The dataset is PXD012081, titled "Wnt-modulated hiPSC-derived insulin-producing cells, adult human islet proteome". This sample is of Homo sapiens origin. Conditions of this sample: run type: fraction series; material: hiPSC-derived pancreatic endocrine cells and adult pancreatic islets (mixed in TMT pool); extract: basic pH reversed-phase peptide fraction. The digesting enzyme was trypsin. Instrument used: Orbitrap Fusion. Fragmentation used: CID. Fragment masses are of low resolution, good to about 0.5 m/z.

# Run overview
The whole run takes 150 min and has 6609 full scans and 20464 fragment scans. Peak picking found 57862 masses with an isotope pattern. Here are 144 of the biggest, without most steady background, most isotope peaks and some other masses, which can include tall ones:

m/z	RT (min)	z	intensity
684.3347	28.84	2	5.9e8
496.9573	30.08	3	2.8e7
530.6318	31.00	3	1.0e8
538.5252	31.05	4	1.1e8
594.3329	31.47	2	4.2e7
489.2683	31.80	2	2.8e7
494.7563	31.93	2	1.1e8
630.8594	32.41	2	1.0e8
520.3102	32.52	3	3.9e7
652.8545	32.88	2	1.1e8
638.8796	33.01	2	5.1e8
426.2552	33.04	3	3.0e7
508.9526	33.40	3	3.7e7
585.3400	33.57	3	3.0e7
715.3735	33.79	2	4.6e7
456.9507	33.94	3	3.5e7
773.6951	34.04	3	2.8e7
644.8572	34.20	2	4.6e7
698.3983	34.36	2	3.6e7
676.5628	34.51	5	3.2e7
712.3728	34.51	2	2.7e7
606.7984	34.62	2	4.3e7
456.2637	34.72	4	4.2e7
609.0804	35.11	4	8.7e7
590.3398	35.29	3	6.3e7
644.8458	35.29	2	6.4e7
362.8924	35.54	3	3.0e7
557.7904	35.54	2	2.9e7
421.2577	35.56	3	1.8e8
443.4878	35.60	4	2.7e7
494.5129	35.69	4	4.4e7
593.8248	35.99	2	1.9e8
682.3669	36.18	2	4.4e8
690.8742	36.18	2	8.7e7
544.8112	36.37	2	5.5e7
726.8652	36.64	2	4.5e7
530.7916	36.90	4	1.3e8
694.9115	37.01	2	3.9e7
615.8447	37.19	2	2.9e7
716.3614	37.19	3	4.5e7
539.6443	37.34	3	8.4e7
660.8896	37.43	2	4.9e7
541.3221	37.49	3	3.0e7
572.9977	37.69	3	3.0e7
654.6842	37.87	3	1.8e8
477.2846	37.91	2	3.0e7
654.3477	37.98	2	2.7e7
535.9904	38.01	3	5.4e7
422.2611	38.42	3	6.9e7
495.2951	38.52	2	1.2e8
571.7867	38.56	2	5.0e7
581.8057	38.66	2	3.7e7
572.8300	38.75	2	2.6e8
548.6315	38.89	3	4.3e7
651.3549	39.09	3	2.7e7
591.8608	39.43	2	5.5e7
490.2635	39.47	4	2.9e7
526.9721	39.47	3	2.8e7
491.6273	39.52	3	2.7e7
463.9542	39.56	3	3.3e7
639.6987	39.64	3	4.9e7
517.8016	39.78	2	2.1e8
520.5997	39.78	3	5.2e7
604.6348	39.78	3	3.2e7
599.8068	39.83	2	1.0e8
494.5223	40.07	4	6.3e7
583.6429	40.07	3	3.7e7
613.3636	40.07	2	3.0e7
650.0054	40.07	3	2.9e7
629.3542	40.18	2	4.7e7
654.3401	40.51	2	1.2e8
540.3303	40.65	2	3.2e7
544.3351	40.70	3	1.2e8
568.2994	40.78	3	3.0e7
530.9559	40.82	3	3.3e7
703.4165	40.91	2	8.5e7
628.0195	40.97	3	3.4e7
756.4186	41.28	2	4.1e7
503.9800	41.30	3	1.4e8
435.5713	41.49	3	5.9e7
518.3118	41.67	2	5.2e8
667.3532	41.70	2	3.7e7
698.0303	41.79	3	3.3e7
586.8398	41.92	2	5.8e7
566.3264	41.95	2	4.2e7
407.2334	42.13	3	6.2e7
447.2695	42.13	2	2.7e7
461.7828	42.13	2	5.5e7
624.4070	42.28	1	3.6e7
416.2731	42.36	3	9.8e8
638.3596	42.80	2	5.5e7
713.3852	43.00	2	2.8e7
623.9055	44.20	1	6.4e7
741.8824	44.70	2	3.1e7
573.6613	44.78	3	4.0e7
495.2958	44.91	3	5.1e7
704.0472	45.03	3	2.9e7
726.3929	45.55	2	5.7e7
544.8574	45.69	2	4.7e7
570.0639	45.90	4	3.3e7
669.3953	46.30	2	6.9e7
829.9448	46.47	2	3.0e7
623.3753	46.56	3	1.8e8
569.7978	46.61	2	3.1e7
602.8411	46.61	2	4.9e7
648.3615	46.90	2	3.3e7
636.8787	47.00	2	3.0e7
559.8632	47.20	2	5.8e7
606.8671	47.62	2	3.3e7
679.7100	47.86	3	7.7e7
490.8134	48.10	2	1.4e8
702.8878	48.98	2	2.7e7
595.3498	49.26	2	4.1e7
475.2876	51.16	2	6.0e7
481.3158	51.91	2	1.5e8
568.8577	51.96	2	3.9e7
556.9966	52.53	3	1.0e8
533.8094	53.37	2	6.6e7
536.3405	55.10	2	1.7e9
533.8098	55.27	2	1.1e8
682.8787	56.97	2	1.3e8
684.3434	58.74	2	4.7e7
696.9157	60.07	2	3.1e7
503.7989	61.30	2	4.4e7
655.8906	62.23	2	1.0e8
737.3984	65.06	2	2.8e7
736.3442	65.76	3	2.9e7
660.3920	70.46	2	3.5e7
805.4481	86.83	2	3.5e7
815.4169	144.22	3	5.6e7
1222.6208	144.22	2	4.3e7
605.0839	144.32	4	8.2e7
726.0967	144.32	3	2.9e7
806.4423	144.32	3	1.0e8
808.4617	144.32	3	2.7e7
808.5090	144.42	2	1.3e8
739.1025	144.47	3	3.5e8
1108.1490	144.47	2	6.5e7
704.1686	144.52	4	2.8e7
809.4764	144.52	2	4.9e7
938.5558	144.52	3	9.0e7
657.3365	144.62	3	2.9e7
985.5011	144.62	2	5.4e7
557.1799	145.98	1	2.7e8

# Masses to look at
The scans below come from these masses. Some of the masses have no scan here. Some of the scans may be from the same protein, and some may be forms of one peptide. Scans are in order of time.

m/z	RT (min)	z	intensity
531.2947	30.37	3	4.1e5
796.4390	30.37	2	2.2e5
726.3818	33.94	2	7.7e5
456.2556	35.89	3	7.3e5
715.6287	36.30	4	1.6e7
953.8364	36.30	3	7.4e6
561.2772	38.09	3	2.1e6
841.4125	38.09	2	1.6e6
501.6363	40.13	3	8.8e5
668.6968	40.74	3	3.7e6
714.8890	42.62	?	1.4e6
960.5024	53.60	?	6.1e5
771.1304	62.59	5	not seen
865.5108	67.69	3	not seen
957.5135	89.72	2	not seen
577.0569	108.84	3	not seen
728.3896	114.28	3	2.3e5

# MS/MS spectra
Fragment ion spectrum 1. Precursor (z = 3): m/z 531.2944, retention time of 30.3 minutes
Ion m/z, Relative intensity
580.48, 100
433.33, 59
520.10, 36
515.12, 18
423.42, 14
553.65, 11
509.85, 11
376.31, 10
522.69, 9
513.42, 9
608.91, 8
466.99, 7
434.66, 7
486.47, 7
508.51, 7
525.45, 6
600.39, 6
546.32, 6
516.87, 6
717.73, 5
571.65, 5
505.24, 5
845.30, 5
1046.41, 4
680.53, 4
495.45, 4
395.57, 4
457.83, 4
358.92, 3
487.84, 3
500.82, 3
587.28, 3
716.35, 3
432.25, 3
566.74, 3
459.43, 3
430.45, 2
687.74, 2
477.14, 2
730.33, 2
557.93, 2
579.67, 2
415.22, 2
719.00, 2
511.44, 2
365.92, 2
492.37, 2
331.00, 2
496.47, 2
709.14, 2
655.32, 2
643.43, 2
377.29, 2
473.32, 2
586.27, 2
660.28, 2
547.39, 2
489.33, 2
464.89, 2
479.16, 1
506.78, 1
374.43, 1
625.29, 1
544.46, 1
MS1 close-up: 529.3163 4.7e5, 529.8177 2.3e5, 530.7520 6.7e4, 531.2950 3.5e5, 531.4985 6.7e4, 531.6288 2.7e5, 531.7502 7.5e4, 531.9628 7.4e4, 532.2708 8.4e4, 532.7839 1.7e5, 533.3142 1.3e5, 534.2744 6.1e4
Match: [TMT6plex]-TQQEESNLGK[TMT6plex] (near certain)
Source protein: Atrial natriuretic peptide receptor 3 (NPR3, P17342)
Fragment annotation: 376.31 = y1 | 377.29 = y1 isotope | 423.42 = b5^2 | 433.33 = y2 | 515.12 = b7-H2O^2 or b7-NH3^2 | 546.32 = y3 | 547.39 = y3 isotope | 580.48 = b8^2 | 587.28 = b3 | 716.35 = b4 | 845.30 = b5 | 1046.41 = b7

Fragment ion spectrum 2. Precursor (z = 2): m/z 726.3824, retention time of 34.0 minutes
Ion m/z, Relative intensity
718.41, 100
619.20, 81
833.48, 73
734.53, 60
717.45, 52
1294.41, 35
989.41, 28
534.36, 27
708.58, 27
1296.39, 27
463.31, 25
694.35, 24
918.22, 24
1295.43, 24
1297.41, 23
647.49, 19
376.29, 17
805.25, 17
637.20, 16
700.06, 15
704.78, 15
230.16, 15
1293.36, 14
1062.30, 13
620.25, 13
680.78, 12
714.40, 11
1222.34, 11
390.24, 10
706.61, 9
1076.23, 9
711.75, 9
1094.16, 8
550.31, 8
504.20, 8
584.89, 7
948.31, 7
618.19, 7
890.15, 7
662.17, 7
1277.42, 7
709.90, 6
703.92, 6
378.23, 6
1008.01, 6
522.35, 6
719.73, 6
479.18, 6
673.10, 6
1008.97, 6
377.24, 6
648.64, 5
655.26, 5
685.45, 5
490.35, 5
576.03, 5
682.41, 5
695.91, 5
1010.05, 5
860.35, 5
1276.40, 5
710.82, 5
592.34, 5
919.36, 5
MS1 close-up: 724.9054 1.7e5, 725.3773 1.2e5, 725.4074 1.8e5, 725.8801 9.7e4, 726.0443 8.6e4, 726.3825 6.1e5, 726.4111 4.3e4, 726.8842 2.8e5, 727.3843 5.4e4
Match: [TMT6plex]-C[Carbamidomethyl]NDDALASK[TMT6plex] (near certain)
Source protein: Sphingomyelin phosphodiesterase 3 (SMPD3, Q9NY59)
Fragment annotation: 376.29 = y1 | 377.24 = y1 isotope | 390.24 = b1 | 463.31 = y2 | 504.20 = b2 | 534.36 = y3 | 619.20 = b3 | 620.25 = b3 isotope | 647.49 = y4 | 648.64 = y4 isotope | 717.45 = precursor-H2O^2 | 718.41 = y5 | 805.25 = b5 | 833.48 = y6 | 989.41 = b7

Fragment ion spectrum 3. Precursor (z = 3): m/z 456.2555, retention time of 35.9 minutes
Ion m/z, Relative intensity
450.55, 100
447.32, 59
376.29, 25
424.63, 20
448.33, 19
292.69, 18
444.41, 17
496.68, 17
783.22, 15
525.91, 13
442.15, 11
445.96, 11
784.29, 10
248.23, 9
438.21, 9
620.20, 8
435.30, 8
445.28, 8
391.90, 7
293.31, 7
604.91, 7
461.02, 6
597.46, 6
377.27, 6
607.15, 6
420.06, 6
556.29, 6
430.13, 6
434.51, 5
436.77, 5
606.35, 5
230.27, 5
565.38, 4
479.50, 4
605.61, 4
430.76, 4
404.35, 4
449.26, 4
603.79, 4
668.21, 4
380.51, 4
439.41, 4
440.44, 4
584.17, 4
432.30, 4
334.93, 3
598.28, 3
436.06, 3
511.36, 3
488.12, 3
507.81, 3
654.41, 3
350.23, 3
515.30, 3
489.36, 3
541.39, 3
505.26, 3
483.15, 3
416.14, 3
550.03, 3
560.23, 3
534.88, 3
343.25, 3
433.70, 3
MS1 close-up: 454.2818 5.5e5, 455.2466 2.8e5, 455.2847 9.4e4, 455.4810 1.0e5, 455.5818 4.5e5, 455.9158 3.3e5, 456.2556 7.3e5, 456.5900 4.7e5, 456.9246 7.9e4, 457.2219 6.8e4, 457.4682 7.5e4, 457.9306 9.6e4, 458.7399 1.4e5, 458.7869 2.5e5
Match: [TMT6plex]-GYFADHAK[TMT6plex] (near certain)
Source protein: Extracellular matrix organizing protein FRAS1 (FRAS1, Q86XX4)
Fragment annotation: 292.69 = y3^2 | 376.29 = y1 | 377.27 = y1 isotope | 447.32 = y2 | 448.33 = y2 isotope | 450.55 = precursor-H2O^3 | 496.68 = b7^2 | 597.46 = b3 | 598.28 = b3 isotope | 783.22 = b5 | 784.29 = b5 isotope

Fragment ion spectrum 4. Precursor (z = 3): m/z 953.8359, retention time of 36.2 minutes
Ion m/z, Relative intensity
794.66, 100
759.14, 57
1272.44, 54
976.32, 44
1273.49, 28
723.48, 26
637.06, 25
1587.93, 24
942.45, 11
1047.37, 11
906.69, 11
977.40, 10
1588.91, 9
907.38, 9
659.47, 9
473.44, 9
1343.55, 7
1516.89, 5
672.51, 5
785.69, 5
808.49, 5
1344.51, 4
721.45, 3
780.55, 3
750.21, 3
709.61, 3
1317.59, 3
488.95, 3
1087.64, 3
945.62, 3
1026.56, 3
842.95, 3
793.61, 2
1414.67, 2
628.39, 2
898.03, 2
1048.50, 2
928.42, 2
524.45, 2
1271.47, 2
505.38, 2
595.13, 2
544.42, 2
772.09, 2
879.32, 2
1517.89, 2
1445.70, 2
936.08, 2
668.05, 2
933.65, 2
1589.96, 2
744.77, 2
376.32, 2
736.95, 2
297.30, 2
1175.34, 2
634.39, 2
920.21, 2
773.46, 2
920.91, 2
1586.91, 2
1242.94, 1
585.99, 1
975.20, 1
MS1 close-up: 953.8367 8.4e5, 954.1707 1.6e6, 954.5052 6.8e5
Match: [TMT6plex]-K[TMT6plex]GEGDAATEQAAPQAPASSEEK[TMT6plex] (near certain)
Source protein: Neuromodulin (GAP43, P17677)
Fragment annotation: 473.44 = b5^2 | 488.95 = y7^2 | 505.38 = y2 | 524.45 = y8^2 | 544.42 = b7^2 | 637.06 = y10^2 | 659.47 = b9^2 | 672.51 = y11^2 | 721.45 = y4 | 723.48 = b10^2 | 759.14 = b11^2 | 772.09 = y13^2 | 773.46 = b3 | 794.66 = b12^2 | 808.49 = y5 | 842.95 = b13^2 | 879.32 = y6 | 898.03 = b14-H2O^2 | 906.69 = b14^2 | 928.42 = b5-NH3 | 942.45 = b15^2 | 945.62 = b5 | 976.32 = y7 | 977.40 = y7 isotope | 1026.56 = b17^2 | 1047.37 = y8 | 1048.50 = y8 isotope | 1087.64 = b7 | 1272.44 = y10 | 1273.49 = y10 isotope | 1317.59 = b9 | 1343.55 = y11 | 1344.51 = y11 isotope | 1414.67 = y12 | 1445.70 = b10 | 1516.89 = b11 | 1517.89 = b11 isotope | 1587.93 = b12 | 1588.91 = b12 isotope

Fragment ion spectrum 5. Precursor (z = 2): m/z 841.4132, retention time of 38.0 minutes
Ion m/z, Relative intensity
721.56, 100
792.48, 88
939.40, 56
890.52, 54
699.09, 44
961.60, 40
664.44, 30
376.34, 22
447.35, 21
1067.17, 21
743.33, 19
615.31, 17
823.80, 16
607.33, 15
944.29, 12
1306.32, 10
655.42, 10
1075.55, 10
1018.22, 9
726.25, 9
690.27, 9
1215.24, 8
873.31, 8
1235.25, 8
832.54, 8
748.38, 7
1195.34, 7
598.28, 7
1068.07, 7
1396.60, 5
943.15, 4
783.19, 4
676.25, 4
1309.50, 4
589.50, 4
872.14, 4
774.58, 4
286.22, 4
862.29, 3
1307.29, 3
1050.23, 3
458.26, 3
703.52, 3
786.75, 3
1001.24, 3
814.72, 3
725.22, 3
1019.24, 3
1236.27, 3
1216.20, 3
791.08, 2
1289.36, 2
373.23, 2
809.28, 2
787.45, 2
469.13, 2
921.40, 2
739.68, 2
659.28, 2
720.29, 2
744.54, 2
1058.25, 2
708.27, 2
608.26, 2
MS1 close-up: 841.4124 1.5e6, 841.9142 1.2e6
Match: [Acetyl]-GSVSNQQFAGGC[Carbamidomethyl]AK[TMT6plex] (near certain)
Source protein: Protein lin-28 homolog A (LIN28A, Q9H9Z2)
Fragment annotation: 286.22 = b3 | 373.23 = b4 | 376.34 = y1 | 447.35 = y2 | 469.13 = b5-H2O | 598.28 = b6-NH3 | 607.33 = y3 | 608.26 = y3 isotope | 615.31 = b6 | 655.42 = y10^2 | 664.44 = y4 | 699.09 = y11^2 | 703.52 = y5-H2O | 721.56 = y5 | 725.22 = b7-H2O | 726.25 = b7-NH3 | 743.33 = b7 | 748.38 = y12^2 | 774.58 = y6-H2O | 792.48 = y6 | 832.54 = precursor-H2O^2 | 873.31 = b8-NH3 | 890.52 = b8 | 939.40 = y7 | 944.29 = b9-NH3 | 961.60 = b9 | 1018.22 = b10 | 1019.24 = b10 isotope | 1075.55 = b11 | 1306.32 = b13 | 1307.29 = b13 isotope | 1396.60 = y11

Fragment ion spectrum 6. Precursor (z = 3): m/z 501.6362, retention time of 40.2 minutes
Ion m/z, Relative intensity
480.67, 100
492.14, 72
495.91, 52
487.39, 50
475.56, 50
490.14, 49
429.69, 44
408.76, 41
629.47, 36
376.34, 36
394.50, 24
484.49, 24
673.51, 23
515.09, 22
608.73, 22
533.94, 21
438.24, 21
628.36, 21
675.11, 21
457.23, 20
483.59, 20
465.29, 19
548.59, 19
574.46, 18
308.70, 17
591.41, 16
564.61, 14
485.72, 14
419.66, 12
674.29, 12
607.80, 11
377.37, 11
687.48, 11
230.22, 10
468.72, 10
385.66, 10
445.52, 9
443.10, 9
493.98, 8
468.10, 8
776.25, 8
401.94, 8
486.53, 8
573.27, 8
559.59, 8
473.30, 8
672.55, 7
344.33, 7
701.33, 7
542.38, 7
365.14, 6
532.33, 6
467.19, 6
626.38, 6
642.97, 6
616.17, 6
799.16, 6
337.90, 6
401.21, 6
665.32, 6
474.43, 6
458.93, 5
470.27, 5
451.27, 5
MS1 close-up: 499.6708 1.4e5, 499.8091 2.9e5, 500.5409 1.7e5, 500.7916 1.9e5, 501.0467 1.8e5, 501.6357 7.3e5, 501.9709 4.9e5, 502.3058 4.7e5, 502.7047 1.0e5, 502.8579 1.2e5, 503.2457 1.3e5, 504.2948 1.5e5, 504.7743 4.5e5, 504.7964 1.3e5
Match: [TMT6plex]-DRDAEIVVK[TMT6plex] (near certain)
Source protein: Receptor tyrosine-protein kinase erbB-3 (ERBB3, P21860)
Fragment annotation: 308.70 = b3^2 | 376.34 = y1 | 377.37 = y1 isotope | 408.76 = b5^2 or y5^2 | 465.29 = b6^2 | 473.30 = a2 | 475.56 = y2 | 495.91 = precursor-H2O^3 | 515.09 = b7^2 | 564.61 = b8^2 | 574.46 = y3 | 687.48 = y4 or b4

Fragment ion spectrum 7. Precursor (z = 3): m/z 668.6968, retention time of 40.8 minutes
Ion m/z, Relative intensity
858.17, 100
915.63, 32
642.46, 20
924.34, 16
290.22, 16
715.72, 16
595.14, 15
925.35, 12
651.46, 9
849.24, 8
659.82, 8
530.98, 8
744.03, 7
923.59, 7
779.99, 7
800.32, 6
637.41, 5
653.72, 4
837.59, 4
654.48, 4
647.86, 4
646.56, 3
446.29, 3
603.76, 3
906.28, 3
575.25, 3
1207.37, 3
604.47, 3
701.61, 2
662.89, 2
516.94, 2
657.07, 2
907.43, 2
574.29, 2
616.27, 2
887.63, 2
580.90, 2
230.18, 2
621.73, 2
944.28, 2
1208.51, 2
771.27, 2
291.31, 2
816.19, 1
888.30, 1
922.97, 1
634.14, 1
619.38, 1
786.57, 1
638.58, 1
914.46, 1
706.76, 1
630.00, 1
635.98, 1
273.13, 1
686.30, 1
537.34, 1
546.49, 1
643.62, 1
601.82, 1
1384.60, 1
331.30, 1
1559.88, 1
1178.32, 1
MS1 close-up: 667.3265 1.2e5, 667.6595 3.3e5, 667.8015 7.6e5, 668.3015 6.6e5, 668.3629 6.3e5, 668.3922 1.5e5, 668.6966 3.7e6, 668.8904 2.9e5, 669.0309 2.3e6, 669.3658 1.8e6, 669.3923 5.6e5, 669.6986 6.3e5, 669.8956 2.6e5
Match: [TMT6plex]-TNEK[TMT6plex]EQLQGLN[Deamidated]DR (near certain)
Source protein: Alpha-internexin (INA, Q16352)
Fragment annotation: 290.22 = y2 | 530.98 = b5^2 | 574.29 = b3 | 575.25 = y5 | 595.14 = b6^2 | 642.46 = b7-H2O^2 | 651.46 = b7^2 | 662.89 = precursor-H2O^3 | 715.72 = b8^2 or y10^2 | 744.03 = b9^2 | 800.32 = b10^2 | 837.59 = y12^2 | 849.24 = b11-H2O^2 | 858.17 = b11^2 | 915.63 = b12^2

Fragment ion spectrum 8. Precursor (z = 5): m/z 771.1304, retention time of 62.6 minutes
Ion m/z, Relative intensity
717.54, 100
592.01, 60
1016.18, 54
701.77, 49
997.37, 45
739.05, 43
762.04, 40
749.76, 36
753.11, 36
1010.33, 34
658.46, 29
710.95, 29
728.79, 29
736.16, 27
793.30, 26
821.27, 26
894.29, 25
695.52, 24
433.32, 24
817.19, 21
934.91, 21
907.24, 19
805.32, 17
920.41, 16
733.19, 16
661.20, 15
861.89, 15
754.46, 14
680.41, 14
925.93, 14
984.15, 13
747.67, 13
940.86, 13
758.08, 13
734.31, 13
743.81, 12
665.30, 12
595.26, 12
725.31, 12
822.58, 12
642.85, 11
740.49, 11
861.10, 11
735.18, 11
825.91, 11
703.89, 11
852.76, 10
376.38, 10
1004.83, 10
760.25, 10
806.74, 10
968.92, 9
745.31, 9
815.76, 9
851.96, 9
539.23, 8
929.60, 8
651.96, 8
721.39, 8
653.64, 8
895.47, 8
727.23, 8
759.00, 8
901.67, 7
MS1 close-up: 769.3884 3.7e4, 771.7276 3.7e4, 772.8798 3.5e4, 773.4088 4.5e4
Match: [TMT6plex]-GQWGFPSC[Carbamidomethyl]RPC[Carbamidomethyl]VC[Carbamidomethyl]NGHADEC[Carbamidomethyl]NTHTGAC[Carbamidomethyl]LGC[Carbamidomethyl]R at M+1 (likely) or [TMT6plex]-GQWGFPSC[Carbamidomethyl]RPC[Carbamidomethyl]VC[Carbamidomethyl]N[Deamidated]GHADEC[Carbamidomethyl]NTHTGAC[Carbamidomethyl]LGC[Carbamidomethyl]R (long shot)
Either deamidation, or the instrument picked a heavier isotope.
Source protein: Laminin subunit beta-2 (LAMB2, P55268)
Fragment annotation, assuming the first: 665.30 = y5 | 701.77 = b10^2 | 736.16 = y6 | 793.30 = y7 | 805.32 = b5 | 825.91 = y14^2 | 894.29 = y8 | 895.47 = y8 isotope | 997.37 = b15^2 | 1016.18 = y26^3

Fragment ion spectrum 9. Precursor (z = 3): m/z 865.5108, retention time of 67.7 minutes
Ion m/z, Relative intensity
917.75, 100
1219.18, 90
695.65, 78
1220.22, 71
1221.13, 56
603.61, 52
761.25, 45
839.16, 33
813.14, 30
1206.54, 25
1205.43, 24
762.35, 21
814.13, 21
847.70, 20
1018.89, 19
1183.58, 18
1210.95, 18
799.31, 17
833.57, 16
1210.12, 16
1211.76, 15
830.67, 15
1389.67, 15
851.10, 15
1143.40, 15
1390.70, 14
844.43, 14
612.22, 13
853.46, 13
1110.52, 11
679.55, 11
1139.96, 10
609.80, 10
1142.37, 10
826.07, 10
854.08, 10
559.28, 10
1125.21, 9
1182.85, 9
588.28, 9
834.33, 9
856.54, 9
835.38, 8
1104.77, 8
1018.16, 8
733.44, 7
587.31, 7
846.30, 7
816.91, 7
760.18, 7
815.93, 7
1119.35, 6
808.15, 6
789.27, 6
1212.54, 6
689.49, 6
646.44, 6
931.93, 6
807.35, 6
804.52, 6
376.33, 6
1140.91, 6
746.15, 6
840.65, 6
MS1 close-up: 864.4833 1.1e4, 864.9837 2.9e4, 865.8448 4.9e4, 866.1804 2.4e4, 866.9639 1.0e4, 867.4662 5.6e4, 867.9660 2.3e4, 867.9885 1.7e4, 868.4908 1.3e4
Match: [TMT6plex]-SLESDVK[TMT6plex]GDTSGNLK[TMT6plex]K[TMT6plex] (near certain)
Source protein: Annexin A13 (ANXA13, P27216)
Fragment annotation: 376.33 = y1 | 559.28 = b3 | 603.61 = y7^2 | 612.22 = y11^3 | 646.44 = b4 | 679.55 = y13^3 | 689.49 = y9^2 | 695.65 = b9^2 | 733.44 = y2 | 746.15 = b10^2 | 760.18 = y15^3 | 761.25 = b5 | 762.35 = b5 isotope | 789.27 = b11^2 | 917.75 = y11^2 | 1018.89 = y13^2 | 1104.77 = y6 | 1110.52 = b15^2 | 1139.96 = y15^2 | 1205.43 = y7 | 1389.67 = b9 | 1390.70 = b9 isotope

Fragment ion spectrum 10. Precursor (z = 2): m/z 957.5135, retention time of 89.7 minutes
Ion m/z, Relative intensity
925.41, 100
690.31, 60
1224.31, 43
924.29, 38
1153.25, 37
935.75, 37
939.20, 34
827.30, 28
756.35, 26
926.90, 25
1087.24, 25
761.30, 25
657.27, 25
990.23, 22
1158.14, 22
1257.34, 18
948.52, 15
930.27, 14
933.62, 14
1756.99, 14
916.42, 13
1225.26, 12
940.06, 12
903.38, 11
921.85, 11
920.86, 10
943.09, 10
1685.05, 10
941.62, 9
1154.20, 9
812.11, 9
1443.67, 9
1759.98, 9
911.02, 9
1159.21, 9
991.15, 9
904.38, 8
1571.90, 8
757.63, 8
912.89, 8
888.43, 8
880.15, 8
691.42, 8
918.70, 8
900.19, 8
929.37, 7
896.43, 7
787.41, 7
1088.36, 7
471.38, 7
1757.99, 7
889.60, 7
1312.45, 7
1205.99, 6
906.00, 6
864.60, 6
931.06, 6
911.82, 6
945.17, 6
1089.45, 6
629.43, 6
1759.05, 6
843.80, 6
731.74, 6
Match: [TMT6plex]-LQGEVAYYAPC[Carbamidomethyl]GK[TMT6plex] (near certain)
Source protein: Bromodomain adjacent to zinc finger domain protein 2B (BAZ2B, Q9UIF8)
Fragment annotation: 657.27 = b4 | 690.31 = y4 | 691.42 = y4 isotope | 756.35 = b5 | 761.30 = y5 | 827.30 = b6 | 924.29 = y6 | 948.52 = precursor-H2O^2 | 990.23 = b7 | 991.15 = b7 isotope | 1087.24 = y7 | 1088.36 = y7 isotope | 1153.25 = b8 | 1154.20 = b8 isotope | 1158.14 = y8 | 1159.21 = y8 isotope | 1224.31 = b9 | 1225.26 = b9 isotope | 1257.34 = y9 | 1443.67 = y11

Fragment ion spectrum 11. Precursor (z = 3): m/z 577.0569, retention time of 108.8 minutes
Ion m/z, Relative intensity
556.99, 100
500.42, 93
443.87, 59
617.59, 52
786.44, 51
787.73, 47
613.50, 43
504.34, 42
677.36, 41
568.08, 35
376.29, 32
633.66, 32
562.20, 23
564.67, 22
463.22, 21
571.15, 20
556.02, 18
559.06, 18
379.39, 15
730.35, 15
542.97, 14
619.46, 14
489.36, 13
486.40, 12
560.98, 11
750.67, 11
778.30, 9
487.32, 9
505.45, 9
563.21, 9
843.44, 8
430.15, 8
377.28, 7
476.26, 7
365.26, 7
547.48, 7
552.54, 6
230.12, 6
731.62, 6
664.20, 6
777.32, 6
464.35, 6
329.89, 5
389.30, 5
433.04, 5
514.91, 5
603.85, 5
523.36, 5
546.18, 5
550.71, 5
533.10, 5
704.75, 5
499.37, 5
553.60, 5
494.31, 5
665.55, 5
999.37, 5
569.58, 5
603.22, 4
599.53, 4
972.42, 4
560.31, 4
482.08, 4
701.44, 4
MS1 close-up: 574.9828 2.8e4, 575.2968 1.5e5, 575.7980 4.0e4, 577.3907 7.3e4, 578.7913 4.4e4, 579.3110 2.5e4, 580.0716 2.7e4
Match: [TMT6plex]-K[TMT6plex]AVELIIQK[TMT6plex] (near certain)
Source protein: RNA-binding protein Nova-1 (NOVA1, P51513)
Fragment annotation: 329.89 = b2^2 | 376.29 = y1 | 377.28 = y1 isotope | 379.39 = b3^2 | 443.87 = b4^2 | 486.40 = y2-H2O | 500.42 = b5^2 | 504.34 = y2 | 505.45 = y2 isotope | 556.99 = b6^2 | 571.15 = precursor-H2O^3 | 613.50 = b7^2 | 617.59 = y3 | 677.36 = b8^2 | 730.35 = y4 | 843.44 = y5

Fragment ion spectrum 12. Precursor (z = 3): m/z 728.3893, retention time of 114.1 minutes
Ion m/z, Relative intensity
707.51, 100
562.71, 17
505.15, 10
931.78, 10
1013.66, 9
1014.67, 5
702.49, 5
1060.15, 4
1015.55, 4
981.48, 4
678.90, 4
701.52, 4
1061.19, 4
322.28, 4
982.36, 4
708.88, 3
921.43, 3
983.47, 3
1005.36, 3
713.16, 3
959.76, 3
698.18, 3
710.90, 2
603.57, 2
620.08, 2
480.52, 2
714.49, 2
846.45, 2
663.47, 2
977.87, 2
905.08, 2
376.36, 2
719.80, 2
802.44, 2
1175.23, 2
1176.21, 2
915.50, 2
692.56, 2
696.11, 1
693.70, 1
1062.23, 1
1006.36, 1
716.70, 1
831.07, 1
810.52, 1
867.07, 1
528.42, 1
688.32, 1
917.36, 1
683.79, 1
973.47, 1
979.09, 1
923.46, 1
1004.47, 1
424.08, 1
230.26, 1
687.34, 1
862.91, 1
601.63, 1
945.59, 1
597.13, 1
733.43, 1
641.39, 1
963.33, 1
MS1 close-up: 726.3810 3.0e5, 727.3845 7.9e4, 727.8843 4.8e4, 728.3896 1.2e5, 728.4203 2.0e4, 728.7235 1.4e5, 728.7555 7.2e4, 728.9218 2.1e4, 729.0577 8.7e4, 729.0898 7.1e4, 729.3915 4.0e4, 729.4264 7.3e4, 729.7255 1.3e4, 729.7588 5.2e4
Match: [TMT6plex]-IANLGSC[Carbamidomethyl]N[Deamidated]DSK[TMT6plex]LEFR (very likely)
Source protein: Protein S100-A14 (S100A14, Q9HCY8)
Fragment annotation: 505.15 = y6^2 | 562.71 = y7^2 | 698.18 = b5 | 921.43 = y5 | 931.78 = b13^2

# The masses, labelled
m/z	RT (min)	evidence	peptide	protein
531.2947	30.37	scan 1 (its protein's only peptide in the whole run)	[TMT6plex]-TQQEESNLGK[TMT6plex]	NPR3 (rests on one peptide)
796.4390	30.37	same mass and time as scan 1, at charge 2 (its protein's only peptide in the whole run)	[TMT6plex]-TQQEESNLGK[TMT6plex]	NPR3 (rests on one peptide)
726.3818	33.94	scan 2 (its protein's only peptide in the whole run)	[TMT6plex]-C[Carbamidomethyl]NDDALASK[TMT6plex]	SMPD3 (rests on one peptide)
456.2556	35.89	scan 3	[TMT6plex]-GYFADHAK[TMT6plex]	FRAS1
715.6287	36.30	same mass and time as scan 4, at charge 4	[TMT6plex]-K[TMT6plex]GEGDAATEQAAPQAPASSEEK[TMT6plex]	GAP43
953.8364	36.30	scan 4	[TMT6plex]-K[TMT6plex]GEGDAATEQAAPQAPASSEEK[TMT6plex]	GAP43
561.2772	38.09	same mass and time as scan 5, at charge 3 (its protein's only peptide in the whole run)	[Acetyl]-GSVSNQQFAGGC[Carbamidomethyl]AK[TMT6plex]	LIN28A (rests on one peptide)
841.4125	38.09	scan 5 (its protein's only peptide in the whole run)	[Acetyl]-GSVSNQQFAGGC[Carbamidomethyl]AK[TMT6plex]	LIN28A (rests on one peptide)
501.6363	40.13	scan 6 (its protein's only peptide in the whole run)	[TMT6plex]-DRDAEIVVK[TMT6plex]	ERBB3 (rests on one peptide)
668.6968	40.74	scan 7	[TMT6plex]-TNEK[TMT6plex]EQLQGLN[Deamidated]DR	INA
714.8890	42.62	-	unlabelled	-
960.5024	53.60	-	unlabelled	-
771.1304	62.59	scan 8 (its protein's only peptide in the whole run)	[TMT6plex]-GQWGFPSC[Carbamidomethyl]RPC[Carbamidomethyl]VC[Carbamidomethyl]NGHADEC[Carbamidomethyl]NTHTGAC[Carbamidomethyl]LGC[Carbamidomethyl]R at M+1 (uncertain)	LAMB2 (rests on one peptide)
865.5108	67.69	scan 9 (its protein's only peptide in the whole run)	[TMT6plex]-SLESDVK[TMT6plex]GDTSGNLK[TMT6plex]K[TMT6plex]	ANXA13 (rests on one peptide)
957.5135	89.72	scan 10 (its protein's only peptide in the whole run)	[TMT6plex]-LQGEVAYYAPC[Carbamidomethyl]GK[TMT6plex]	BAZ2B (rests on one peptide)
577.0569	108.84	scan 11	[TMT6plex]-K[TMT6plex]AVELIIQK[TMT6plex]	NOVA1
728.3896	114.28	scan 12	[TMT6plex]-IANLGSC[Carbamidomethyl]N[Deamidated]DSK[TMT6plex]LEFR	S100A14